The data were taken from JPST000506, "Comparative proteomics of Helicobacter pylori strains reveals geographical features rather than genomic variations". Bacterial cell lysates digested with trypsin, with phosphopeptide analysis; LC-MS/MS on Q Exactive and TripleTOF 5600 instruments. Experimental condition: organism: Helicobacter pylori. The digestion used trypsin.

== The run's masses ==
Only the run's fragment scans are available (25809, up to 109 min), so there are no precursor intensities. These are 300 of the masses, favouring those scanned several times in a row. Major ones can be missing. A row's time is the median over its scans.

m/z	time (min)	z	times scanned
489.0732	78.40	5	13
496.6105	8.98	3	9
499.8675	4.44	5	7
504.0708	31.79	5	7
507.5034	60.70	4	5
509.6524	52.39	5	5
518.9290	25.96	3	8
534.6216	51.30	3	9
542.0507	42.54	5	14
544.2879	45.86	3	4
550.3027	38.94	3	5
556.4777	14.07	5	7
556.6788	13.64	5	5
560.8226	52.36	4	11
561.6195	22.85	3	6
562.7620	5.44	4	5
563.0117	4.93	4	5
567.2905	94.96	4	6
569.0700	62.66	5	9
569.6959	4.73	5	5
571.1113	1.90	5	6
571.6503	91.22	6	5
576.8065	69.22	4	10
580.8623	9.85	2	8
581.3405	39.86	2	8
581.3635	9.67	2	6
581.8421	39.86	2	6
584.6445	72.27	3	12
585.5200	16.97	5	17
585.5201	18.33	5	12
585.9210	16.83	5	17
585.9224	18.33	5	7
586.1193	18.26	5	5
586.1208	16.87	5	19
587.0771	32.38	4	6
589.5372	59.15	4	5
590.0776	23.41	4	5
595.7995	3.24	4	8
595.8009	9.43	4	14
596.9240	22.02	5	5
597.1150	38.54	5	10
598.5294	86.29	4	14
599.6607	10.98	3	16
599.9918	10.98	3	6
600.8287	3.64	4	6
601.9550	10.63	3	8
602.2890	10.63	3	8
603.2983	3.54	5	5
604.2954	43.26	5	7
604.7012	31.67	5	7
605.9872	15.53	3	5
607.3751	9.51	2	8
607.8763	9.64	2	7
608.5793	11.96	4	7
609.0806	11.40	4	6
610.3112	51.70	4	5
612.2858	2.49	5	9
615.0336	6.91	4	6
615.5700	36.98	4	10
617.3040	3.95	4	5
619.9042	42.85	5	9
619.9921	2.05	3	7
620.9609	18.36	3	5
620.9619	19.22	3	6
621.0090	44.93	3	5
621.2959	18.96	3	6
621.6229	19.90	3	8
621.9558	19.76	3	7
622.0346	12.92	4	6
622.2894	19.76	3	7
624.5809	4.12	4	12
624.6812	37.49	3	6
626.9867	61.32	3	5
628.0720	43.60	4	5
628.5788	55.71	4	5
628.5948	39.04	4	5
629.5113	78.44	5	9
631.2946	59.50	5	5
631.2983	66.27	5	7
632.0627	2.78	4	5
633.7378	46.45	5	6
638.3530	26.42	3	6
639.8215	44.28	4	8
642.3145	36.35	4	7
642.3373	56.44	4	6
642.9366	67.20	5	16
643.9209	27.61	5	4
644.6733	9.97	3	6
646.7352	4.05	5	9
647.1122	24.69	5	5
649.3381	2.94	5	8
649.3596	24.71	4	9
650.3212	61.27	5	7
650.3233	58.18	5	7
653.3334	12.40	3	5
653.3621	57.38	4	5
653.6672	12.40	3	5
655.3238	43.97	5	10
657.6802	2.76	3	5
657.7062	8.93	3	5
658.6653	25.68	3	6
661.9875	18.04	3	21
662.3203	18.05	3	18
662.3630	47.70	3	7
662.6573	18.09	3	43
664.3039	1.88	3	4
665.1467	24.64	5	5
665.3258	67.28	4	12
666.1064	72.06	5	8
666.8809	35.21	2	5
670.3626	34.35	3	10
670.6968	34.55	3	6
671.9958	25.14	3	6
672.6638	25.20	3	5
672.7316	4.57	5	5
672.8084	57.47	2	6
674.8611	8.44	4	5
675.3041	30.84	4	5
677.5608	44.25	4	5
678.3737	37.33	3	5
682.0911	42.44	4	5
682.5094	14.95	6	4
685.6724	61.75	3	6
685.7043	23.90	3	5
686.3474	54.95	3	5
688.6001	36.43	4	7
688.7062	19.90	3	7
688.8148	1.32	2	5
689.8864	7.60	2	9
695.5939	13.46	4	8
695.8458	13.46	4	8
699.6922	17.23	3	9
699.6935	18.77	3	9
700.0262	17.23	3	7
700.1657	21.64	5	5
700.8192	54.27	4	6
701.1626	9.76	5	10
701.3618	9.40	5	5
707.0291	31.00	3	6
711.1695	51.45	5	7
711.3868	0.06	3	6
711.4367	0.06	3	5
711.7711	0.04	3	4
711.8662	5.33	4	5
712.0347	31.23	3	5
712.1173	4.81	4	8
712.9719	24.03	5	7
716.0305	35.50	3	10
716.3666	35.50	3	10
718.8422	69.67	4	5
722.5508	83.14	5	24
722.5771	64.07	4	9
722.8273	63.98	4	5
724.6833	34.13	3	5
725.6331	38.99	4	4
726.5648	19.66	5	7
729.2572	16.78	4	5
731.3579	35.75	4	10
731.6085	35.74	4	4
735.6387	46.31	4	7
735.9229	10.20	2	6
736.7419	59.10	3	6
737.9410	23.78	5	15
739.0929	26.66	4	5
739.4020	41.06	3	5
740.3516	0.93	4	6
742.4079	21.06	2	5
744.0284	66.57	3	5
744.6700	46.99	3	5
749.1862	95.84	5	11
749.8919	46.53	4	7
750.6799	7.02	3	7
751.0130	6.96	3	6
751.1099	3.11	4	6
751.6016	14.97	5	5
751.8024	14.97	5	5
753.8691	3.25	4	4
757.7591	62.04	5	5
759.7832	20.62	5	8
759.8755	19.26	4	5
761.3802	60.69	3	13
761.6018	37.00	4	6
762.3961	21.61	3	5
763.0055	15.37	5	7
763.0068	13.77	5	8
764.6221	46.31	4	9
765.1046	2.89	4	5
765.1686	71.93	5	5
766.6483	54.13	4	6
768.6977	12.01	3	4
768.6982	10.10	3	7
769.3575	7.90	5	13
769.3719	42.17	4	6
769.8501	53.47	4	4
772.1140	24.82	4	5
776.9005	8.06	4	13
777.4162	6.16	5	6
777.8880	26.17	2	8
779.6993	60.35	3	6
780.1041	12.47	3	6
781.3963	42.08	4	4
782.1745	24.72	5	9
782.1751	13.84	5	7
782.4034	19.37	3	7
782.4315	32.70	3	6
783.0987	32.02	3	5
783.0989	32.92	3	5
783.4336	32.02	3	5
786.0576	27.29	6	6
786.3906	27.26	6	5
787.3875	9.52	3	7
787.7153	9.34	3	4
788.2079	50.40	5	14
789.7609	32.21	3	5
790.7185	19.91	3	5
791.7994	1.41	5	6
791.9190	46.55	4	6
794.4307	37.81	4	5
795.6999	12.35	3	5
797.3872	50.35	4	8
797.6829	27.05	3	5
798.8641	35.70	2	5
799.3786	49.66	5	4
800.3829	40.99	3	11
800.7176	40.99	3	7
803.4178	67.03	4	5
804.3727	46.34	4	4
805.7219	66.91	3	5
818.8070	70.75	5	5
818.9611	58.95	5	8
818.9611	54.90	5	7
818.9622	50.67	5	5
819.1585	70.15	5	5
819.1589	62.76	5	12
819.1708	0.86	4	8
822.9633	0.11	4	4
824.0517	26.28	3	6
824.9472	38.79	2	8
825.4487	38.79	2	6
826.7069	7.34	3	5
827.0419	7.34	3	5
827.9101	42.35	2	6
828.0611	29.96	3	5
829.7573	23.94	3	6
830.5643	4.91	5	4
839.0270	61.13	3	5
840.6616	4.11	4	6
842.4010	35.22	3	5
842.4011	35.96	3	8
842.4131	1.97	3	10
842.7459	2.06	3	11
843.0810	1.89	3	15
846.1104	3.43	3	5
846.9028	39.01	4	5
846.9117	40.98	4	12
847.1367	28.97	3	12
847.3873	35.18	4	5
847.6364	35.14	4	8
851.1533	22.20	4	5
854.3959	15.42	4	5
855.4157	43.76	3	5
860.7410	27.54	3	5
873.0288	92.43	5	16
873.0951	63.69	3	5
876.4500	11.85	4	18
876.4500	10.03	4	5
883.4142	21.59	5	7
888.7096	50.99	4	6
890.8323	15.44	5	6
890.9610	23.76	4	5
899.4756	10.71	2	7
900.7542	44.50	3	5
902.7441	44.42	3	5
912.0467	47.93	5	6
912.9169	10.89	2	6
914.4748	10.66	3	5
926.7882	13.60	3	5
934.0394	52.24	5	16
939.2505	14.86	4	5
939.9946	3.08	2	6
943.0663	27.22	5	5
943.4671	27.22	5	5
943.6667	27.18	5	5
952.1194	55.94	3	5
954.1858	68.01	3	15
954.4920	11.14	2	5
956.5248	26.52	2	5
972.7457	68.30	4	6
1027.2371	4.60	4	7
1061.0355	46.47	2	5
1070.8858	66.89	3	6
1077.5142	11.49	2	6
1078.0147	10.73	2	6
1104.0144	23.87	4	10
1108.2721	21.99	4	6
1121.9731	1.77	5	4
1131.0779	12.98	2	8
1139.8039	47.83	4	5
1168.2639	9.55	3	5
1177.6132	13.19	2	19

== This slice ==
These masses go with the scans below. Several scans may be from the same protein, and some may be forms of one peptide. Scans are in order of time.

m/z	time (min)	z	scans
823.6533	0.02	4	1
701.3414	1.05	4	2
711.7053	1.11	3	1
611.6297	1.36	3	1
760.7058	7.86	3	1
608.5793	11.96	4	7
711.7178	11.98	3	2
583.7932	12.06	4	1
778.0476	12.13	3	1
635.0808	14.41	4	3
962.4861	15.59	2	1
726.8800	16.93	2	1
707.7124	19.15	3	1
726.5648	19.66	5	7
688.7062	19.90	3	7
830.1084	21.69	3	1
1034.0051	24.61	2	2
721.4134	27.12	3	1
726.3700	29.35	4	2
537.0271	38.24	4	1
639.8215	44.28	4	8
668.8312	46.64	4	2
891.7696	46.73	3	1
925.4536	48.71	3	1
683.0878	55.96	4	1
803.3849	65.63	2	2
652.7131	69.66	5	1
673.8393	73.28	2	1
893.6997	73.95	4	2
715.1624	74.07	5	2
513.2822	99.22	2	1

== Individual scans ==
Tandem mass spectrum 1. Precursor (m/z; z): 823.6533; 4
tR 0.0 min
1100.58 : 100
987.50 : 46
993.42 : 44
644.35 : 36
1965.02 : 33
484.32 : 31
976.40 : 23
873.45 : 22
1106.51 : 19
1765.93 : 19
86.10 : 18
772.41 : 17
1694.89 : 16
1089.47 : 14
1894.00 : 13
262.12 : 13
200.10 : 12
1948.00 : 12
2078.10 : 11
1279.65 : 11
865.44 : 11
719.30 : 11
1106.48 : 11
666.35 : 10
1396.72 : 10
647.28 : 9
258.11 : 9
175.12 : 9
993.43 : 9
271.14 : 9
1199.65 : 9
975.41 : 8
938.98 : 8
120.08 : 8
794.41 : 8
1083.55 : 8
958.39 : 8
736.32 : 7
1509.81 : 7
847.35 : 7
Ions assigned: -
Candidates, best first: no confident match

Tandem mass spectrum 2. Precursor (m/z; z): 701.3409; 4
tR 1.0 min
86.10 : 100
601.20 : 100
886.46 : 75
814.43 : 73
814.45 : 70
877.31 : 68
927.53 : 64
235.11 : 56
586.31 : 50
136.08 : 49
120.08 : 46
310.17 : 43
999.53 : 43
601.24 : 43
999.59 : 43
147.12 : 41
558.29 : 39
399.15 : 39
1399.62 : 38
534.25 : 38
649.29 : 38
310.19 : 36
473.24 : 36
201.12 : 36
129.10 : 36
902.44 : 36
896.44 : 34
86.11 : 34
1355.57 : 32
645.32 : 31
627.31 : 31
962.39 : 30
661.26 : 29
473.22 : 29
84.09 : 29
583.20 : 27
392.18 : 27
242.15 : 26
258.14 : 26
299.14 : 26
Ions assigned:
| m/z | ion |
|---|---|
| 120.08 | imm F |
| 136.08 | imm Y |
| 392.18 | internal DIY |
| 399.15 | internal PN[+0.9840]GE |
| 473.24 | y3 |
| 558.29 | b6 |
| 586.31 | y4 |
| 627.31 | b7-H2O |
| 645.32 | b7 |
| 814.43 | y6 |
| 886.46 | b9 |
| 927.53 | y7 |
| 999.53 | b10 |
Candidates, best first:
  SKGDAVSIQLPN[+0.9840]GESDFEILDIYYK (fairly confident, 85%)
Source protein: Transcription elongation factor GreA (greA, A0AAE7DTQ2)

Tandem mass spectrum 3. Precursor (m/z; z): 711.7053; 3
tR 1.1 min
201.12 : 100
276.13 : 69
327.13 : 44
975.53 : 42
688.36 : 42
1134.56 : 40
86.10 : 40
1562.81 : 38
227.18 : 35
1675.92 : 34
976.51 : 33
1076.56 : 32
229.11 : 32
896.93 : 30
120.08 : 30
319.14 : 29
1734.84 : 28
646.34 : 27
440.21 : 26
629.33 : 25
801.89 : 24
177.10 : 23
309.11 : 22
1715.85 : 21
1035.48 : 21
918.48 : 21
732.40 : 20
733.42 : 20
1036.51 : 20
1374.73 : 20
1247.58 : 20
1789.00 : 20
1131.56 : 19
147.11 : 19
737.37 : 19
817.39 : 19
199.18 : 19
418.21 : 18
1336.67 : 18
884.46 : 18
Ions assigned:
| m/z | ion |
|---|---|
| 120.08 | imm F |
| 147.11 | y1 |
| 327.13 | b3-H2O |
| 440.21 | b4-H2O |
| 817.39 | y6 |
| 1035.48 | y8 |
| 1134.56 | y9 |
| 1336.67 | y11 |
| 1562.81 | y13 |
| 1675.92 | y14 |
| 1789.00 | y15 |
Candidates, best first:
  ESQIILLTTVAFEHQFEK (fairly confident, 90%)
Source protein: a variant or close relative of Flagellar motor switch protein FliN (fliY, A0AAE7TS21)

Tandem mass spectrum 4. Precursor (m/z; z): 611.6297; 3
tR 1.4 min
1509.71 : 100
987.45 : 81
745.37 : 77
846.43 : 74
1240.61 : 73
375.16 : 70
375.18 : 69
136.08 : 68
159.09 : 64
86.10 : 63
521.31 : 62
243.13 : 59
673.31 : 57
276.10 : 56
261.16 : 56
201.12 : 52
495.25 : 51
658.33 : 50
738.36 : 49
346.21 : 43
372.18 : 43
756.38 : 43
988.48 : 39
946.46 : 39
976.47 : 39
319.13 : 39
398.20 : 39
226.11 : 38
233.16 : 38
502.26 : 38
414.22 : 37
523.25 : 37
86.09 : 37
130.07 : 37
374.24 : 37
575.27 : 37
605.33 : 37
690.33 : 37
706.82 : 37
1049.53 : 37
Ions assigned:
| m/z | ion |
|---|---|
| 86.09 | imm L/I |
| 276.10 | b2 |
| 346.21 | y3 |
| 375.16 | b3 |
| 673.31 | y11^2 |
| 745.37 | b6 |
| 846.43 | y7 |
Candidates, best first:
  [+57.0215]-SMVLEQLEEELEAQK (doubtful, 20%)
  NM[+15.9949]ILEQLEEELEAQK (doubtful, 10%)
The evidence is split between these peptides.
Source protein: a variant or close relative of Ribonuclease Y (rny, O25455), if the peptide is right

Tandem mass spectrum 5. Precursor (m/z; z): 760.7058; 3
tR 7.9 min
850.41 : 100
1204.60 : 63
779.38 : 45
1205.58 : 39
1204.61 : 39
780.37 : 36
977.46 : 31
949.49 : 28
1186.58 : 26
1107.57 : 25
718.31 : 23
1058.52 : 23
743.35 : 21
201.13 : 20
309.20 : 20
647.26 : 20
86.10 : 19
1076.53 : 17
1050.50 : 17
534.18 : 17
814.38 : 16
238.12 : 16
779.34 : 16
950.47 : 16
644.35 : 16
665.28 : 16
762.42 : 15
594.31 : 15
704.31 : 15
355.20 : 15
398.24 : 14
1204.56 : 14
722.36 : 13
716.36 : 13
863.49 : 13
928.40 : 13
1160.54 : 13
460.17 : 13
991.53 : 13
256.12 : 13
Ions assigned:
| m/z | ion |
|---|---|
| 201.13 | b2 |
| 665.28 | b6 |
| 722.36 | y6 |
| 779.38 | y7 |
| 850.41 | y8 |
| 949.49 | y9 |
| 977.46 | b10 |
| 1058.52 | b11-H2O |
| 1076.53 | b11 |
| 1107.57 | y11 |
| 1186.58 | y12-H2O |
| 1204.61 | y12 |
Candidates, best first:
  LSEDGYLAAGVPGTVAGMEAMLK (fairly confident, 90%)
Source protein: Glutathione hydrolase proenzyme (BB468_06750, A0AB36S269)

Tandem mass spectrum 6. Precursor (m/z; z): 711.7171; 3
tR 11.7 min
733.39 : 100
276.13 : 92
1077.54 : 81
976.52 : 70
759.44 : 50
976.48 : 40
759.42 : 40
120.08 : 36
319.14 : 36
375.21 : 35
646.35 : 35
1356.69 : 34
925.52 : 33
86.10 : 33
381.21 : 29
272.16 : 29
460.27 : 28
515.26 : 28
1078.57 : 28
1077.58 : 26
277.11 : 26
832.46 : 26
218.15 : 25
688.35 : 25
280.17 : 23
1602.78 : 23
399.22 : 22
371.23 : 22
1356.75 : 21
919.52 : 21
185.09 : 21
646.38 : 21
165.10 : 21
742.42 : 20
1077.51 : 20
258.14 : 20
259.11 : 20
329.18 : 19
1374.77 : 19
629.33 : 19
Ions assigned: -
Candidates, best first: no peptide assigned

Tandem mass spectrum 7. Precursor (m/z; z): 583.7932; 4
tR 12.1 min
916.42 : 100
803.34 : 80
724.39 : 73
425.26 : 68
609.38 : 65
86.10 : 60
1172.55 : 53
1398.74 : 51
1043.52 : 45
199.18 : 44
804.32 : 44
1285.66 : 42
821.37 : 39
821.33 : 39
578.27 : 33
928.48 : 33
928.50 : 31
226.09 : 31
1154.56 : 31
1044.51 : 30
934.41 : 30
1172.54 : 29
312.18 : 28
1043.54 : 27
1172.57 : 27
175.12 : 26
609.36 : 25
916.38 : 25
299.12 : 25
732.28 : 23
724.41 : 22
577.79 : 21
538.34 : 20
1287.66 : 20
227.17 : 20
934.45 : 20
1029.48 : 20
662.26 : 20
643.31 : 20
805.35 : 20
Ions assigned:
| m/z | ion |
|---|---|
| 175.12 | y1 |
| 199.18 | internal IL-CO |
| 227.17 | internal IL |
| 312.18 | y2 |
| 425.26 | y3 |
| 538.34 | y4 |
| 577.79 | y10-H2O^2 |
| 578.27 | y10-NH3^2 |
| 609.38 | y5 |
| 662.26 | b6-NH3 |
| 724.41 | y6 |
| 803.34 | b8-H2O |
| 804.32 | b8-NH3 |
| 821.37 | b8 |
| 916.42 | b9-H2O |
| 928.50 | y8 |
| 934.45 | b9 |
| 1043.52 | y9 |
| 1154.56 | y10-H2O |
| 1172.57 | y10 |
| 1285.66 | y11 |
| 1398.74 | y12 |
Candidates, best first:
  ENPNHSAAILLEDGFDALLHR (confident, 99%)
Source protein: Uncharacterized protein HP_0190 (HP_0190, P56117)

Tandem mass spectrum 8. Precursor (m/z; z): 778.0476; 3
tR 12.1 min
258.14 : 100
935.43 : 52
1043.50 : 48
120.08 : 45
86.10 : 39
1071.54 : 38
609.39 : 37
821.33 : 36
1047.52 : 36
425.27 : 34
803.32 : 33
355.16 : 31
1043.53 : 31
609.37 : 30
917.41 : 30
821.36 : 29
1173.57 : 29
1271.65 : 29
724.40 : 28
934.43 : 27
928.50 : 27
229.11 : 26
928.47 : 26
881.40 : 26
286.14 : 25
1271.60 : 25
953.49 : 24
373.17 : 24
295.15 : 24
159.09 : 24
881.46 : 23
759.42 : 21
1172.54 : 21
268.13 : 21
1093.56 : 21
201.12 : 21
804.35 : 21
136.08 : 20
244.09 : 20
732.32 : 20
Same neutral mass as scan 7, in a different charge state and at about the same time. Shared peaks include scan 7's b8, b9, y3, y5, y6, y8 and y9.
Ions assigned:
| m/z | ion |
|---|---|
| 120.08 | imm F |
| 244.09 | b2 |
| 295.15 | y2-NH3 |
| 425.27 | y3 |
| 609.39 | y5 |
| 724.40 | y6 |
| 732.32 | b7-H2O |
| 821.36 | b8 |
| 917.41 | b9-NH3 |
| 928.50 | y8 |
| 934.43 | b9 |
| 1043.53 | y9 |
| 1047.52 | b10 |
| 1093.56 | y20-NH3^2 |
| 1271.65 | b12-H2O |
Candidates, best first:
  ENPNHSAAILLEDGFDALLHR (fairly confident, 90%)
Source protein: Uncharacterized protein HP_0190 (HP_0190, P56117)

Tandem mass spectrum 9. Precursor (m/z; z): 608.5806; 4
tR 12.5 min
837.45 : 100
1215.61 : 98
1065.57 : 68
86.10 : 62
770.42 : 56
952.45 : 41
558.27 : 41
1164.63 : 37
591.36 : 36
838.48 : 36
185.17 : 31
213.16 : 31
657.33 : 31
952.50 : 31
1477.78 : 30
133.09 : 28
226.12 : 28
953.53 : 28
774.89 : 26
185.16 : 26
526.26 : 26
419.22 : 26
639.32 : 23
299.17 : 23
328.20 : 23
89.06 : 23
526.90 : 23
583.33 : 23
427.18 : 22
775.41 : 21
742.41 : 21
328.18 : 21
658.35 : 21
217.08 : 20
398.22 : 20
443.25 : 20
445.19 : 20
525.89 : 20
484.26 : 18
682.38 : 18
Ions assigned:
| m/z | ion |
|---|---|
| 213.16 | b2 |
| 299.17 | internal IAN |
| 398.22 | y3 |
| 443.25 | internal LSEI |
| 445.19 | internal DLSE |
| 639.32 | b6-H2O |
| 682.38 | y13^2 |
| 770.42 | b7 |
| 837.45 | y8 |
| 952.50 | y9 |
| 1065.57 | y10 |
| 1164.63 | y11 |
| 1477.78 | y14 |
Candidates, best first:
  IVDLSEIIANAQVIDPSALAHNK (fairly confident, 90%)
Source protein: Transcription elongation factor GreA (greA, A0AAE7DTQ2)

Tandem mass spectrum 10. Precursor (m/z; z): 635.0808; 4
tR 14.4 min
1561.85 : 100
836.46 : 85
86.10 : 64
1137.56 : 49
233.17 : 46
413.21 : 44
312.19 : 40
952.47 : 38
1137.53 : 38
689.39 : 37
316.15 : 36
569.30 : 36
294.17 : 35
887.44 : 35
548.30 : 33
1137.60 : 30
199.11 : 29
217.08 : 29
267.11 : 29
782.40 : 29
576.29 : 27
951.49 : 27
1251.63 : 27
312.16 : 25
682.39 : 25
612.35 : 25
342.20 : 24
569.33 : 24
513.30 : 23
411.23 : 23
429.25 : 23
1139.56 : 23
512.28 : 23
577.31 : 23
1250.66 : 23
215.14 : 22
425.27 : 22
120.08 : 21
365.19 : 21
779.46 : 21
Ions assigned: -
Candidates, best first: not identified

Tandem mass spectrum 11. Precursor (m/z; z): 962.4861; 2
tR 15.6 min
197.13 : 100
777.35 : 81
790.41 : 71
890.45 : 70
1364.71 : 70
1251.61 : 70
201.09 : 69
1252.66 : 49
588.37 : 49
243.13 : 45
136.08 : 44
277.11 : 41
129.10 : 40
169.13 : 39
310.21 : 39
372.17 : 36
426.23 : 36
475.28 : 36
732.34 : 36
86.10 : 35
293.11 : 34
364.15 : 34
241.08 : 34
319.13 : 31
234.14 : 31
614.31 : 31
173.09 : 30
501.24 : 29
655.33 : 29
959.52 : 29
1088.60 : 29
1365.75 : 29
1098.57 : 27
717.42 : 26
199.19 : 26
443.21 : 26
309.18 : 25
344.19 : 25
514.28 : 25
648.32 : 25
Ions assigned:
| m/z | ion |
|---|---|
| 129.10 | y1-H2O |
| 136.08 | imm Y |
| 173.09 | a2 |
| 201.09 | b2 |
| 234.14 | y2 |
| 344.19 | y3-H2O |
| 364.15 | b3 |
| 475.28 | y4 |
| 588.37 | y5 |
| 655.33 | b6-H2O |
| 717.42 | y6 |
| 959.52 | y8 |
| 1088.60 | y9 |
| 1364.71 | y11 |
Candidates, best first:
  EAYPVLYEELEILQSK (confident, 99%)
Source protein: Lytic transglycosylase domain-containing protein (HG562_03680, A0AAE7P6R8)

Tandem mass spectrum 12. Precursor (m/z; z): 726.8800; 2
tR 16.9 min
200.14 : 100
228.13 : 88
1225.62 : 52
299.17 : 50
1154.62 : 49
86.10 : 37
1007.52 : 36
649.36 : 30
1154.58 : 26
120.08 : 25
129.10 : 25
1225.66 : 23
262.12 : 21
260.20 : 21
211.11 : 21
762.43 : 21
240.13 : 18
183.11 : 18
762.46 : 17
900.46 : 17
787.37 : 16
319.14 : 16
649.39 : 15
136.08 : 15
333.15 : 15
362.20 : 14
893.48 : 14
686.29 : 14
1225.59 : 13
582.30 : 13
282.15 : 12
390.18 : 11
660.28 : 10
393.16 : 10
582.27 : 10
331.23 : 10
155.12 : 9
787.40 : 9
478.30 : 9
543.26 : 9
Ions assigned:
| m/z | ion |
|---|---|
| 120.08 | imm F |
| 200.14 | a2 |
| 211.11 | b2-NH3 |
| 228.13 | b2 |
| 260.20 | y2 |
| 262.12 | internal FN |
| 282.15 | b3-NH3 |
| 299.17 | b3 |
| 319.14 | internal GNF |
| 331.23 | y3 |
| 333.15 | internal AFN |
| 393.16 | internal FNM |
| 478.30 | y4 |
| 543.26 | b5-NH3 |
| 649.36 | y6 |
| 762.46 | y7 |
| 787.37 | b7-NH3 |
| 893.48 | y8 |
| 1007.52 | y9 |
| 1154.62 | y10 |
| 1225.62 | y11 |
Candidates, best first:
  NLAFNMLGNFAKL (confident, 99%)
Source protein: Nucleoid-associated protein HP_0035 (HP_0035, O24876) (or a close relative)

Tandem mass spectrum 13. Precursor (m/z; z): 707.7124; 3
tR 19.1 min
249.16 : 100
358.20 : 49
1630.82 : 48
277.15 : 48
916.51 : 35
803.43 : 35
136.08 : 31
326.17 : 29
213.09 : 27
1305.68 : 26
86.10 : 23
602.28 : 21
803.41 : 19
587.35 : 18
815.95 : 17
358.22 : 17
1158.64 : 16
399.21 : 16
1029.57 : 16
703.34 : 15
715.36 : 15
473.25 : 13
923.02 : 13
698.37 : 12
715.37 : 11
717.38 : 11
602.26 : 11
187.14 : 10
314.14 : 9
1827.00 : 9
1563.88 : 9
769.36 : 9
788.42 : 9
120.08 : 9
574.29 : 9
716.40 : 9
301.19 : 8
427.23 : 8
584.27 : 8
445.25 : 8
Ions assigned:
| m/z | ion |
|---|---|
| 120.08 | imm F |
| 136.08 | imm Y |
| 213.09 | internal PD |
| 249.16 | a2 |
| 277.15 | b2 |
| 301.19 | y3 |
| 314.14 | internal TPD |
| 326.17 | internal PDI |
| 587.35 | y5 |
| 602.28 | internal PDIFE |
| 716.40 | y6 |
| 803.43 | y7 |
| 815.95 | y14^2 |
| 916.51 | y8 |
| 923.02 | y16^2 |
| 1158.64 | y10 |
| 1305.68 | y11 |
| 1827.00 | y16-H2O |
Candidates, best first:
  YILTPDIFEILSETK[+57.0215]PGK (tentative, 55%)
  YILTPDIFEILSETKPGK[+57.0215] (doubtful, 10%)
Positional isomers that this scan does not fully resolve.
Source protein: UTP--glucose-1-phosphate uridylyltransferase (galU, A0A0K9MLR4), if the peptide is right

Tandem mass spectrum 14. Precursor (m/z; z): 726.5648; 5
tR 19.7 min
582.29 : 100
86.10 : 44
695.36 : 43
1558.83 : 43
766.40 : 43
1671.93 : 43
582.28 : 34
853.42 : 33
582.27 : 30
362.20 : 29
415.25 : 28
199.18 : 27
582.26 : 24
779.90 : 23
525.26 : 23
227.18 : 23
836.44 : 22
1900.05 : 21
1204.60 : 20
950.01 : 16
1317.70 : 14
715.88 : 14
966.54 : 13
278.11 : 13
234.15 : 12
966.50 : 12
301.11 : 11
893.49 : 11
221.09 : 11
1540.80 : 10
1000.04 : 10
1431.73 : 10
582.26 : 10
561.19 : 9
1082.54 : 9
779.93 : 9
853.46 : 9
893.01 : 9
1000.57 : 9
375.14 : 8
Ions assigned: -
Candidates, best first: unknown

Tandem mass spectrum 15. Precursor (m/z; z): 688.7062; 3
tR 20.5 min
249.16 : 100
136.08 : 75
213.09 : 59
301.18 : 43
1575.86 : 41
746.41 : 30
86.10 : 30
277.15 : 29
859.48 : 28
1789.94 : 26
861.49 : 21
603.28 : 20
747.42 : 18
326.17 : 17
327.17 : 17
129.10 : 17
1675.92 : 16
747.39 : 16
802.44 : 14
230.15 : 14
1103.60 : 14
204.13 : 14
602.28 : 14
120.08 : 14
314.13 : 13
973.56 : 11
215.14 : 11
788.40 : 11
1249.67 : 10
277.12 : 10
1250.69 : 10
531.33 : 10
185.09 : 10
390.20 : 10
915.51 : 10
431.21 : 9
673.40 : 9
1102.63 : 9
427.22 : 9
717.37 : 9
Ions assigned:
| m/z | ion |
|---|---|
| 120.08 | imm F |
| 136.08 | imm Y |
| 204.13 | y2 |
| 249.16 | a2 |
| 277.15 | b2 |
| 301.18 | y3 |
| 314.13 | internal TPD |
| 326.17 | internal PDI |
| 602.28 | internal PDIFE |
| 746.41 | y7 |
| 859.48 | y8 |
Candidates, best first:
  YILTPDIFEILSETKPGK (fairly confident, 90%)
Source protein: UTP--glucose-1-phosphate uridylyltransferase (galU, A0A0K9MLR4)

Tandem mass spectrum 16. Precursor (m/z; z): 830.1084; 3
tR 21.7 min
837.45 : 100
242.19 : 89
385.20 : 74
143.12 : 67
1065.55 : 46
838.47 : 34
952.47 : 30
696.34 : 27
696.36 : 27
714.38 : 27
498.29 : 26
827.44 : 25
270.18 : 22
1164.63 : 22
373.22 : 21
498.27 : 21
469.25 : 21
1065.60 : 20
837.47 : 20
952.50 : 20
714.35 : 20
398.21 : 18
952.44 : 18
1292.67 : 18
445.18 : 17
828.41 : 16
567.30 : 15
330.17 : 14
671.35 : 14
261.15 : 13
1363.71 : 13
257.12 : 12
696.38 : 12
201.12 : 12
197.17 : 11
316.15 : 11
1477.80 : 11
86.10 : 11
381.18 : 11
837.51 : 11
Against scan 9, this peptide measures about 57.01 Da heavier. Shared peaks include that scan's y3, y8, y10, y11 and y14. Shifted by that mass: that scan's b7 to 827.44.
Ions assigned:
| m/z | ion |
|---|---|
| 86.10 | imm L/I |
| 143.12 | a1 |
| 242.19 | a2 |
| 257.12 | internal ANA |
| 261.15 | y2 |
| 270.18 | b2 |
| 316.15 | internal DLS |
| 381.18 | y3-NH3 |
| 385.20 | b3 |
| 398.21 | y3 |
| 469.25 | y4 |
| 498.29 | b4 |
| 567.30 | b5-H2O |
| 696.36 | b6-H2O |
| 714.38 | b6 |
| 827.44 | b7 |
| 837.45 | y8 |
| 952.47 | y9 |
| 952.50 | y18^2 |
| 1065.55 | y10 |
| 1164.63 | y11 |
| 1292.67 | y12 |
| 1363.71 | y13 |
| 1477.80 | y14 |
Candidates, best first:
  [+57.0215]-IVDLSEIIANAQVIDPSALAHNK (leaning, 75%)
Source protein: Transcription elongation factor GreA (greA, A0AAE7DTQ2), if the peptide is right

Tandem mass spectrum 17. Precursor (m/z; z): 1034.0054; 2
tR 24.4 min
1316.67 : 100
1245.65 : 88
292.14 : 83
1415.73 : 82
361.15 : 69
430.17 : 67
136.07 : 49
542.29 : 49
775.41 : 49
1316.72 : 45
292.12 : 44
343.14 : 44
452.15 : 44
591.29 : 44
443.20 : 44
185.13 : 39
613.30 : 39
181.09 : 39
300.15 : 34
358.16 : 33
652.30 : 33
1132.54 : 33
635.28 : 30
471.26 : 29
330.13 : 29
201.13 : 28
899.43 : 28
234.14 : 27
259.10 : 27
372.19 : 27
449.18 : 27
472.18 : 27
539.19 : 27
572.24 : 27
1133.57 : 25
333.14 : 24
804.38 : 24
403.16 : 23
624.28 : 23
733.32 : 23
Ions assigned:
| m/z | ion |
|---|---|
| 136.07 | imm Y |
| 234.14 | y2 |
| 343.14 | internal C[+57.0215]SI-H2O |
| 358.16 | internal EEV |
| 361.15 | internal C[+57.0215]SI |
| 452.15 | b3 |
| 539.19 | b4 |
| 591.29 | y5 |
| 733.32 | b6-H2O |
| 775.41 | y7 |
| 804.38 | b7-H2O |
| 1245.65 | y11 |
| 1316.72 | y12 |
| 1415.73 | y13 |
Candidates, best first:
  YQC[+57.0215]SIVAIEEVALEEVSK (fairly confident, 90%)
Source protein: UTP--glucose-1-phosphate uridylyltransferase (galU, A0A0K9MLR4)

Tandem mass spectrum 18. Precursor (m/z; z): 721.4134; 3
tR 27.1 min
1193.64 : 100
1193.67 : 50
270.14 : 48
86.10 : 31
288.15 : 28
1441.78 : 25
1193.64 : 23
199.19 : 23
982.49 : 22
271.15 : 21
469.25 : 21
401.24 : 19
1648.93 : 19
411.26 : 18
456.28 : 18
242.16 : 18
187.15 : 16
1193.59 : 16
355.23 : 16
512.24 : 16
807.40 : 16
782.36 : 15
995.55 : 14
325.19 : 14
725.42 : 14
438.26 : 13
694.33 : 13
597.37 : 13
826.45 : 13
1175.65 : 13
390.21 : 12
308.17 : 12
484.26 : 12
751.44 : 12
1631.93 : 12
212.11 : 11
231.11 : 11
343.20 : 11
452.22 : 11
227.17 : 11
Ions assigned:
| m/z | ion |
|---|---|
| 270.14 | b3-H2O |
| 288.15 | b3 |
| 343.20 | internal LQT |
| 401.24 | b4 |
| 452.22 | y4-NH3 |
| 456.28 | internal ILQT |
| 469.25 | y4 |
| 725.42 | b7-H2O |
| 995.55 | y9 |
| 1175.65 | y11-H2O |
| 1193.67 | y11 |
| 1631.93 | y15-NH3 |
| 1648.93 | y15 |
Candidates, best first:
  SSLILQTLLPTAQTLLNHAK (fairly confident, 90%)
Source protein: UvrABC system protein A (uvrA, Q9ZLD6)

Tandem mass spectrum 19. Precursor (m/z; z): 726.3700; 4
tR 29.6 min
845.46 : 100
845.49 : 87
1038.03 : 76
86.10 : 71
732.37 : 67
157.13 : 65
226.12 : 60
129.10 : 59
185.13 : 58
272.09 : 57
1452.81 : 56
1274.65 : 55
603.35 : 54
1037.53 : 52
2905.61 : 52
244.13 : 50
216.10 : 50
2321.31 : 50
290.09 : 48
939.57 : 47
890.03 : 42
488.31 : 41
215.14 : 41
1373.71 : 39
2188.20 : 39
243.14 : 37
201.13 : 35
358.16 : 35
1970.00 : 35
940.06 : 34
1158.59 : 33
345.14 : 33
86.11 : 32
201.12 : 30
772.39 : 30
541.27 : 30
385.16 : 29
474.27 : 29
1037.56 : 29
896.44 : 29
Ions assigned:
| m/z | ion |
|---|---|
| 86.10 | imm L/I |
| 129.10 | y1-H2O |
| 157.13 | a2 |
| 185.13 | b2 |
| 358.16 | internal EID |
| 488.31 | y4 |
| 603.35 | y5 |
| 732.37 | y6 |
| 845.49 | y7 |
| 1037.53 | y18^2 |
| 1038.03 | y18^2 M+1 |
| 1158.59 | y20^2 |
| 1274.65 | y11 |
| 1373.71 | y12 |
| 1970.00 | y17-NH3 |
Candidates, best first:
  IASDSLEISQEIDKVSNDILEDVNKK (fairly confident, 90%)
Source protein: Chemotaxis protein (CV728_07105, A0A518YGP1)

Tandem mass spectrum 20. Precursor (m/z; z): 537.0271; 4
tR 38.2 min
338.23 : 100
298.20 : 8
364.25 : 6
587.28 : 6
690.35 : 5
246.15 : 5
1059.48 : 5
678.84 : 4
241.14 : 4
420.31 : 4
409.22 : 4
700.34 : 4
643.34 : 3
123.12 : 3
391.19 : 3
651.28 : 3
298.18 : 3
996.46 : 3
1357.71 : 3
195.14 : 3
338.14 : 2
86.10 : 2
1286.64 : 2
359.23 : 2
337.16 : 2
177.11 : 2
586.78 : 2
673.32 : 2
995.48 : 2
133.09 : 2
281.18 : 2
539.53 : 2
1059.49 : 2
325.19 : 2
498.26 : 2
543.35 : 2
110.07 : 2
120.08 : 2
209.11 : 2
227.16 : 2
Ions assigned:
| m/z | ion |
|---|---|
| 86.10 | imm L/I |
| 110.07 | imm H |
| 246.15 | y2 |
| 586.78 | y10^2 |
| 587.28 | y5-CH4SO |
| 643.34 | y11^2 |
| 651.28 | y5 |
| 673.32 | b6-NH3 |
| 678.84 | y12^2 |
| 690.35 | b6 |
| 1059.49 | y9 |
Candidates, best first:
  LNYVEAVALISAHIM[+15.9949]EEAR (fairly confident, 90%)
Source protein: Urease subunit alpha (ureA, P14916)

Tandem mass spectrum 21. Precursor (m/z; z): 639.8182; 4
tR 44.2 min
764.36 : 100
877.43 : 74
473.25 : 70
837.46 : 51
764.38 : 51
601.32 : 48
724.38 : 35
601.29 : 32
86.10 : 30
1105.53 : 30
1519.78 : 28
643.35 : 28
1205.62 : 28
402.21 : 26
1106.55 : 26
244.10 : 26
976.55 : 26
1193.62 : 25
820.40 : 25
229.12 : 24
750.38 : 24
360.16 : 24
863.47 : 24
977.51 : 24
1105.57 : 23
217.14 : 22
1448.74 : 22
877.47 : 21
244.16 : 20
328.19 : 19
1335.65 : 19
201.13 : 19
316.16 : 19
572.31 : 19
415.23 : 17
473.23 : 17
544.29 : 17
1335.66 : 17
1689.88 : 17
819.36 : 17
Ions assigned: -
Candidates, best first: no reliable match

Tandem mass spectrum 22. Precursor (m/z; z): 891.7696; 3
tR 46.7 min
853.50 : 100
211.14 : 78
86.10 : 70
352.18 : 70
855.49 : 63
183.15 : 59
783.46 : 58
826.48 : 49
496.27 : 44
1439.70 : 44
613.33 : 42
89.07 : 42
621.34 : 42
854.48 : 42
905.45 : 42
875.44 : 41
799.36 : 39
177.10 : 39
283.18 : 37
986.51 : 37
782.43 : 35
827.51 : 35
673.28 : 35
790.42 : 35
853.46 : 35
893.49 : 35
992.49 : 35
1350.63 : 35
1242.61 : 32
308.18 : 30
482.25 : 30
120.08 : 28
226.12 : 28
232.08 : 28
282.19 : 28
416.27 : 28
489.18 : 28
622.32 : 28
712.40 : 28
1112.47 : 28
Ions assigned:
| m/z | ion |
|---|---|
| 120.08 | imm F |
| 482.25 | b4-H2O |
| 496.27 | b9^2 |
| 613.33 | b5 |
| 621.34 | y5 |
| 712.40 | b6 |
| 826.48 | a8 |
| 854.48 | b8 |
| 992.49 | y8 |
| 1439.70 | b13 |
Candidates, best first:
  IRDN[+0.9840]IVAAHFGEDLEEIEGFLER (leaning, 75%)
Source protein: Putative phosphate permease HP_1491 (HP_1491, O26024) (or a close relative), if the peptide is right

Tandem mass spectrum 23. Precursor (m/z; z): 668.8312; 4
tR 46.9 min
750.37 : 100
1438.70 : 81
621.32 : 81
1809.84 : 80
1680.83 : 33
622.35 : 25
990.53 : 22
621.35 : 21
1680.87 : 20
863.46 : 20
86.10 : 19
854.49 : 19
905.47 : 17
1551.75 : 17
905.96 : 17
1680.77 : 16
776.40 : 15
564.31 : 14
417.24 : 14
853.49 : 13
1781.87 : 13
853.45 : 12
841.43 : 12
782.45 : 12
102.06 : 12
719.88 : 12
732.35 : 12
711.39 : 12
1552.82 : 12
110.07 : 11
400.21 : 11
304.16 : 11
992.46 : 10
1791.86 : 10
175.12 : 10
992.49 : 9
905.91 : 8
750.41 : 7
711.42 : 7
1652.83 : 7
Ions assigned:
| m/z | ion |
|---|---|
| 110.07 | imm H |
| 175.12 | y1 |
| 304.16 | y2 |
| 400.21 | y3-NH3 |
| 564.31 | y4 |
| 711.42 | b6 |
| 750.37 | y6 |
| 776.40 | b14^2 |
| 782.45 | b7 |
| 853.49 | b8 |
| 863.46 | y7 |
| 990.53 | b9 |
| 992.49 | y8 |
| 1438.70 | b13 |
| 1652.83 | a15 |
| 1680.83 | b15 |
| 1781.87 | a16 |
| 1791.86 | b16-H2O |
| 1809.84 | b16 |
Candidates, best first:
  IRDNIVAAHFGEDLEEIEGFLER (confident, 99%)
Source protein: Putative phosphate permease HP_1491 (HP_1491, O26024) (or a close relative)

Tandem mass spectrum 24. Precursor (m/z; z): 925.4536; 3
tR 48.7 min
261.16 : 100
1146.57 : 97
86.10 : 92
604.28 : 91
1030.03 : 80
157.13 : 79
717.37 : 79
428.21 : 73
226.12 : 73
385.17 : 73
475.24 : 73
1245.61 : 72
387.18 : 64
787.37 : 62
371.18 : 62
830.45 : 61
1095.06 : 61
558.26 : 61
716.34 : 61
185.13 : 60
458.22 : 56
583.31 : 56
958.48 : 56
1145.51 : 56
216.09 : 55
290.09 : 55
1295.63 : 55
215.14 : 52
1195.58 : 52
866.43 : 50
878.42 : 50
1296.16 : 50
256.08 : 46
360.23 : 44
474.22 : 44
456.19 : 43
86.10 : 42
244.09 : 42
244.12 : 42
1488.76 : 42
Relative to scan 19, the neutral mass is about 128.11 Da lighter. The peaks in common include that scan's b2. Moved by the same mass: that scan's y5 to 475.24 (y4 here), y7 to 717.37 (y6 here), y12 to 1245.61 (y11 here).
Ions assigned:
| m/z | ion |
|---|---|
| 86.10 | imm L/I |
| 157.13 | a2 |
| 185.13 | b2 |
| 244.12 | y2-NH3 |
| 261.16 | y2 |
| 360.23 | y3 |
| 387.18 | b4 |
| 458.22 | y4-NH3 |
| 474.22 | b5 |
| 475.24 | y4 |
| 604.28 | y5 |
| 716.34 | b7 |
| 717.37 | y6 |
| 830.45 | y7 |
| 1030.03 | y18^2 |
| 1146.57 | y10 |
| 1245.61 | y11 |
| 1295.63 | y23^2 |
| 1488.76 | y13 |
Candidates, best first:
  IASDSLEISQEIDKVSNDILEDVNK (fairly confident, 90%)
Source protein: Chemotaxis protein (CV728_07105, A0A518YGP1)

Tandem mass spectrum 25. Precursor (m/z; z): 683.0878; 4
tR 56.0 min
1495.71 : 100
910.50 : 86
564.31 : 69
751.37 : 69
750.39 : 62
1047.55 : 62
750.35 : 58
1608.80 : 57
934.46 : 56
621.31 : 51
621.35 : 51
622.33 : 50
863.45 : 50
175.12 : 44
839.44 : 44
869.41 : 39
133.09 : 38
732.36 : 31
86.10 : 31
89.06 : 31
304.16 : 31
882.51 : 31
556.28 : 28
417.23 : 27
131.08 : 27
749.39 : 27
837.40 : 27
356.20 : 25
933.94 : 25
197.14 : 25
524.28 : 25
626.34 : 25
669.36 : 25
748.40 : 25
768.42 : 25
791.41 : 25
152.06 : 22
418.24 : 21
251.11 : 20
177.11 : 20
Compared with scan 23, the neutral mass is about 57.03 Da heavier. Shared peaks include scan 23's y1, y2, y4, y6 and y7. Shifted by that mass: that scan's b8 to 910.50, b9 to 1047.55, b13 to 1495.71.
Ions assigned:
| m/z | ion |
|---|---|
| 175.12 | y1 |
| 304.16 | y2 |
| 524.28 | b9^2 |
| 556.28 | b4 |
| 564.31 | y4 |
| 621.35 | y5 |
| 626.34 | b11^2 |
| 669.36 | b5 |
| 732.36 | y6-H2O |
| 750.39 | y6 |
| 768.42 | b6 |
| 863.45 | y7 |
| 869.41 | b15^2 |
| 882.51 | a8 |
| 910.50 | b8 |
| 933.94 | b16^2 |
| 1047.55 | b9 |
| 1495.71 | b13 |
| 1608.80 | b14 |
Candidates, best first:
  [+57.0215]-IRDNIVAAHFGEDLEEIEGFLER (leaning, 65%)
Source protein: Putative phosphate permease HP_1491 (HP_1491, O26024) (or a close relative), if the peptide is right

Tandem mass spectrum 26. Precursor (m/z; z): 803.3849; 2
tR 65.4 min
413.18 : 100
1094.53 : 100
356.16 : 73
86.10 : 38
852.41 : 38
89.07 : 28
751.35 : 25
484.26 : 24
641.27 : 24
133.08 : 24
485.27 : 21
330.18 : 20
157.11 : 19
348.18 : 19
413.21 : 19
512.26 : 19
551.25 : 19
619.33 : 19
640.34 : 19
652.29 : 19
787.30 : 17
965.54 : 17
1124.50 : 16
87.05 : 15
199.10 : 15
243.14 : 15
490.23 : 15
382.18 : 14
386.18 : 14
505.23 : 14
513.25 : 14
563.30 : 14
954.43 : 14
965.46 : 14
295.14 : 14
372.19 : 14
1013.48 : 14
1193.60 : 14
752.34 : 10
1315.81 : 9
Ions assigned:
| m/z | ion |
|---|---|
| 243.14 | y2-H2O |
| 356.16 | b3 |
| 372.19 | y3-H2O |
| 413.18 | b4 |
| 484.26 | a5 |
| 505.23 | y4 |
| 512.26 | b5 |
| 852.41 | y7 |
| 1094.53 | y9 |
| 1193.60 | y10 |
Candidates, best first:
  C[+39.9949]VLGVELSFLDENK (doubtful, 20%)
  C[+39.9949]VLGVEISFLDENK (doubtful, 20%)
Leucine and isoleucine cannot be told apart here.
Source protein: Heme chaperone HemW (C2842_06365, A0AAN1JYY6), if the peptide is right

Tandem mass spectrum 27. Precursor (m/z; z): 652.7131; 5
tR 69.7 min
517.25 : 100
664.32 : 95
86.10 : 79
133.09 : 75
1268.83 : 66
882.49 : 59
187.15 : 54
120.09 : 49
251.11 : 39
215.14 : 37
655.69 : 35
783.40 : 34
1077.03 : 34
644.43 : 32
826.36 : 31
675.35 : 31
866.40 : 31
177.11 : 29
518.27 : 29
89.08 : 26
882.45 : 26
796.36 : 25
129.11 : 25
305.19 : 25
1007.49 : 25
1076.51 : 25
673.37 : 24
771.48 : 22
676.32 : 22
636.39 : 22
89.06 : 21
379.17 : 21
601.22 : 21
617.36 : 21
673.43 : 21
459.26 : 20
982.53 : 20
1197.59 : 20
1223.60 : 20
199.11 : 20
Ions assigned:
| m/z | ion |
|---|---|
| 215.14 | b2 |
| 517.25 | y5 |
| 664.32 | y6 |
| 866.40 | y8 |
| 1076.51 | b20^2 |
| 1197.59 | b22^2 |
Candidates, best first:
  TLLKPNDVM[+15.9949]DGVAS[+27.9949]MIHEVGIEAMFPDGTK (doubtful, 20%)
  TLLK[+27.9949]PNDVM[+15.9949]DGVASMIHEVGIEAMFPDGTK (doubtful, 10%)
  TLLK[+27.9949]PNDVMDGVASM[+15.9949]IHEVGIEAMFPDGTK (doubtful, 5%)
Positional isomers that this scan does not fully resolve.
Source protein: a variant or close relative of Urease subunit alpha (ureA, P14916), if the peptide is right

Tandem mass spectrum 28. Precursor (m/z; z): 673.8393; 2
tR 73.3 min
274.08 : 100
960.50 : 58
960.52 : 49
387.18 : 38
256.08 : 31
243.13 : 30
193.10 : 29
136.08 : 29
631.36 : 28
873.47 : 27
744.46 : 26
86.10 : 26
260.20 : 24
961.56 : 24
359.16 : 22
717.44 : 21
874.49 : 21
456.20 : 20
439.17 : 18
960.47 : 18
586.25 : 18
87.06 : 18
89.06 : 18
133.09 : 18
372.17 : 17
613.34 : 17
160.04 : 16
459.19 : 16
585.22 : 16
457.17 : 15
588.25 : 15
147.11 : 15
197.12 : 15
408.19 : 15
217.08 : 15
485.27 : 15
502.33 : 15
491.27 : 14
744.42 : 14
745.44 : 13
Ions assigned:
| m/z | ion |
|---|---|
| 86.10 | imm L/I |
| 147.11 | y1 |
| 160.04 | b1 |
| 217.08 | internal SE |
| 256.08 | b2-H2O |
| 260.20 | y2 |
| 274.08 | b2 |
| 372.17 | internal EIE |
| 387.18 | b3 |
| 456.20 | b4-H2O |
| 457.17 | b4-NH3 |
| 502.33 | y4 |
| 585.22 | b5-H2O |
| 631.36 | y5 |
| 744.46 | y6 |
| 960.52 | y8 |
Candidates, best first:
  [+27.9949]-MNLSEIEELIK (fairly confident, 90%)
Source protein: Biotin carboxyl carrier protein of acetyl-CoA carboxylase (AA973_04810, A0A1A9H927)

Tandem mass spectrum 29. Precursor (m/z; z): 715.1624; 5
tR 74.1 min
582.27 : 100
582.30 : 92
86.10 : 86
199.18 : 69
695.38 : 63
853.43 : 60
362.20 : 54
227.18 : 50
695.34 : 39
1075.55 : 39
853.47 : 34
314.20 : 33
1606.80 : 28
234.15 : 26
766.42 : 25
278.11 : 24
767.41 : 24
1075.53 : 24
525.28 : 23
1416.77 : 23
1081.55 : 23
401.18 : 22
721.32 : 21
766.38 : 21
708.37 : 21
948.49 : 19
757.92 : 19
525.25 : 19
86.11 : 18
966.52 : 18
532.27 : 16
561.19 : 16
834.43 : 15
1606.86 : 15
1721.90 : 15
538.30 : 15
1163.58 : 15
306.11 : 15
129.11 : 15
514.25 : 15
Ions assigned:
| m/z | ion |
|---|---|
| 199.18 | a2 |
| 227.18 | b2 |
| 234.15 | y2 |
| 306.11 | internal SMS |
| 362.20 | y4 |
| 525.28 | y5 |
| 532.27 | y11-H2O^2 |
| 582.30 | y6 |
| 695.38 | y7 |
| 708.37 | b7-H2O |
| 766.42 | y8 |
| 853.43 | y9 |
| 966.52 | y10 |
| 1081.55 | y11 |
| 1606.80 | b16 |
Candidates, best first:
  IISMSPPSSGGTHLIQILNVMENADLSALGYGASK (fairly confident, 90%)
Source protein: Glutathione hydrolase proenzyme (BB468_06750, A0AB36S269)

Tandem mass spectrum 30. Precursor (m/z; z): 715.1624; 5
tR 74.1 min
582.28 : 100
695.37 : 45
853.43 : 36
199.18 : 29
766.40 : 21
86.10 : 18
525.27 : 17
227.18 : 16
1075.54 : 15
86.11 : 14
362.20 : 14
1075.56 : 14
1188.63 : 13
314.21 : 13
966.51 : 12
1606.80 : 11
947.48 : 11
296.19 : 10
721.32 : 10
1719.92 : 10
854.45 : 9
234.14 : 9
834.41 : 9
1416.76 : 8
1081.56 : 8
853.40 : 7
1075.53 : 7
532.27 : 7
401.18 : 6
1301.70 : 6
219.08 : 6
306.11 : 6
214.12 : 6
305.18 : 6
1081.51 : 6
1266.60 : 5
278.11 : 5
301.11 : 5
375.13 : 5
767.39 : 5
The same precursor as scan 29 and at about the same time. Shared peaks include that scan's y4, y5, y6, y7, y8, y9, y10 and y11.
Ions assigned:
| m/z | ion |
|---|---|
| 86.10 | imm L/I |
| 199.18 | a2 |
| 214.12 | internal NV |
| 219.08 | internal SM |
| 227.18 | b2 |
| 234.14 | y2 |
| 278.11 | internal GYG |
| 296.19 | b3-H2O |
| 301.11 | internal NAD |
| 305.18 | y3 |
| 314.21 | b3 |
| 362.20 | y4 |
| 375.13 | internal MEN |
| 525.27 | y5 |
| 532.27 | b5 |
| 582.28 | y6 |
| 695.37 | y7 |
| 766.40 | y8 |
| 853.43 | y9 |
| 966.51 | y10 |
| 1081.56 | y11 |
| 1266.60 | y13 |
| 1606.80 | b16 |
| 1719.92 | b17 |
Candidates, best first:
  IISMSPPSSGGTHLIQILNVMENADLSALGYGASK (fairly confident, 90%)
Source protein: Glutathione hydrolase proenzyme (BB468_06750, A0AB36S269)

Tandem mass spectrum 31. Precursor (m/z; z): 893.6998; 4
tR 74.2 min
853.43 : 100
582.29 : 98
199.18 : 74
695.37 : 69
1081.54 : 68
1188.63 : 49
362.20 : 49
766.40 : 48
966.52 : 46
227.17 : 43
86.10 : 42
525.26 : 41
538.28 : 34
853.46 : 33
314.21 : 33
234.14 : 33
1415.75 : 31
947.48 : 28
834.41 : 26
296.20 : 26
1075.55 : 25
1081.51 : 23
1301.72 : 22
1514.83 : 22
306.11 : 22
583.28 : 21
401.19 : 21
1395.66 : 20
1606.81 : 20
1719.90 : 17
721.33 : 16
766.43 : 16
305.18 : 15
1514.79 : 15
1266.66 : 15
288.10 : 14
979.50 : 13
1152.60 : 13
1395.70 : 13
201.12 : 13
The same neutral mass as scan 29, at another charge and at about the same time. The peaks in common include scan 29's y2, y4, y5, y6, y7, y9, y10 and y11.
Ions assigned:
| m/z | ion |
|---|---|
| 199.18 | a2 |
| 201.12 | internal IS |
| 227.17 | b2 |
| 234.14 | y2 |
| 296.20 | b3-H2O |
| 305.18 | y3 |
| 306.11 | internal SMS |
| 314.21 | b3 |
| 362.20 | y4 |
| 525.26 | y5 |
| 582.29 | y6 |
| 695.37 | y7 |
| 766.40 | y8 |
| 853.43 | y9 |
| 966.52 | y10 |
| 1081.54 | y11 |
| 1395.66 | y14 |
| 1606.81 | b16 |
| 1719.90 | b17 |
Candidates, best first:
  IISMSPPSSGGTHLIQILNVMENADLSALGYGASK (fairly confident, 90%)
Source protein: Glutathione hydrolase proenzyme (BB468_06750, A0AB36S269)

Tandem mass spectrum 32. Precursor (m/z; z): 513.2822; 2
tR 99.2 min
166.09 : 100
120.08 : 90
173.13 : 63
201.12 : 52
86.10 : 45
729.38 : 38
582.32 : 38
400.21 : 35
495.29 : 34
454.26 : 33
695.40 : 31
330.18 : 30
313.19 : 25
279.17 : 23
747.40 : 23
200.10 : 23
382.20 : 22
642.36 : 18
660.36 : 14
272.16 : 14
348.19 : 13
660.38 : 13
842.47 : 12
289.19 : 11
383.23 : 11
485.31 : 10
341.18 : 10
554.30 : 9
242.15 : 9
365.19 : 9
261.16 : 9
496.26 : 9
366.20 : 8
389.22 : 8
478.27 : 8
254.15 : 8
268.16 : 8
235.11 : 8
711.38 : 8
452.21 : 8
Ions assigned: -
Candidates, best first: no reliable match

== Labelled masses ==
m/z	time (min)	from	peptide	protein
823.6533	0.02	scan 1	no label	-
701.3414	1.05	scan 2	SKGDAVSIQLPN[+0.9840]GESDFEILDIYYK	greA
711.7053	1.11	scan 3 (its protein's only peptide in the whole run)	ESQIILLTTVAFEHQFEK	a variant or close relative of fliY (rests on one peptide)
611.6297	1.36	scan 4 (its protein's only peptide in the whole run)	[+57.0215]-SMVLEQLEEELEAQK (only a guess)	a variant or close relative of rny, if the peptide is right (rests on one peptide)
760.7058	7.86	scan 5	LSEDGYLAAGVPGTVAGMEAMLK	Glutathione hydrolase proenzyme (A0AB36S269)
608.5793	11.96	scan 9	IVDLSEIIANAQVIDPSALAHNK	greA
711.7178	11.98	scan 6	no label	-
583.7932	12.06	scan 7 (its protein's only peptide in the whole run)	ENPNHSAAILLEDGFDALLHR	HP_0190 (rests on one peptide)
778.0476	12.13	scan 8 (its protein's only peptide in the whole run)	ENPNHSAAILLEDGFDALLHR	HP_0190 (rests on one peptide)
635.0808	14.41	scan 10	no label	-
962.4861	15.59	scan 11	EAYPVLYEELEILQSK	Lytic transglycosylase domain-containing protein (A0AAE7P6R8)
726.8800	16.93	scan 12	NLAFNMLGNFAKL	HP_0035 (or a close relative)
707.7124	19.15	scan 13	YILTPDIFEILSETK[+57.0215]PGK (uncertain)	galU, if the peptide is right
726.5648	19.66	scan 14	no label	-
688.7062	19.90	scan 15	YILTPDIFEILSETKPGK	galU
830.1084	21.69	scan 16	[+57.0215]-IVDLSEIIANAQVIDPSALAHNK (uncertain)	greA, if the peptide is right
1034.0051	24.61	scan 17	YQC[+57.0215]SIVAIEEVALEEVSK	galU
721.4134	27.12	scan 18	SSLILQTLLPTAQTLLNHAK	uvrA
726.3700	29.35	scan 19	IASDSLEISQEIDKVSNDILEDVNKK	Chemotaxis protein (A0A518YGP1)
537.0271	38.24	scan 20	LNYVEAVALISAHIM[+15.9949]EEAR	ureA
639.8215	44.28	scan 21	no label	-
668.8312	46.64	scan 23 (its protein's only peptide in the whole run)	IRDNIVAAHFGEDLEEIEGFLER	HP_1491 (or a close relative) (rests on one peptide)
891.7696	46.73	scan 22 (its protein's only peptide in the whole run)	IRDN[+0.9840]IVAAHFGEDLEEIEGFLER (uncertain)	HP_1491 (or a close relative), if the peptide is right (rests on one peptide)
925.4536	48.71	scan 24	IASDSLEISQEIDKVSNDILEDVNK	Chemotaxis protein (A0A518YGP1)
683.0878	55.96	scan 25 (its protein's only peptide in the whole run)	[+57.0215]-IRDNIVAAHFGEDLEEIEGFLER (uncertain)	HP_1491 (or a close relative), if the peptide is right (rests on one peptide)
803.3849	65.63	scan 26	C[+39.9949]VLGVELSFLDENK (only a guess)	Heme chaperone HemW (A0AAN1JYY6), if the peptide is right
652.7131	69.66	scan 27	TLLKPNDVM[+15.9949]DGVAS[+27.9949]MIHEVGIEAMFPDGTK (only a guess)	a variant or close relative of ureA, if the peptide is right
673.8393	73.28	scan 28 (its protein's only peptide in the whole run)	[+27.9949]-MNLSEIEELIK	Biotin carboxyl carrier protein of acetyl-CoA carboxylase (A0A1A9H927) (rests on one peptide)
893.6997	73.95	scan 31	IISMSPPSSGGTHLIQILNVMENADLSALGYGASK	Glutathione hydrolase proenzyme (A0AB36S269)
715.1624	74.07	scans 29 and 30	IISMSPPSSGGTHLIQILNVMENADLSALGYGASK	Glutathione hydrolase proenzyme (A0AB36S269)
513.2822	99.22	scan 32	no label	-

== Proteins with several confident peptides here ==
- Scans 2 and 9: 2 peptides of Transcription elongation factor GreA (greA, A0AAE7DTQ2). These scans cover residues 62-84 and 133-157 of its 164 residues. Scan 16 may belong here too.
- Scans 5, 29, 30 and 31: 2 peptides of Glutathione hydrolase proenzyme (BB468_06750, A0AB36S269). These scans cover residues 126-148 and 276-310 of its 567 residues.
- Scans 15 and 17: 2 peptides of UTP--glucose-1-phosphate uridylyltransferase (galU, A0A0K9MLR4). These scans cover residues 152-169 and 207-224 of its 273 residues. Scan 13 may belong here too.
- Scans 19 and 24: 2 peptides of Chemotaxis protein (CV728_07105, A0A518YGP1). These scans cover residues 648-673 of its 675 residues.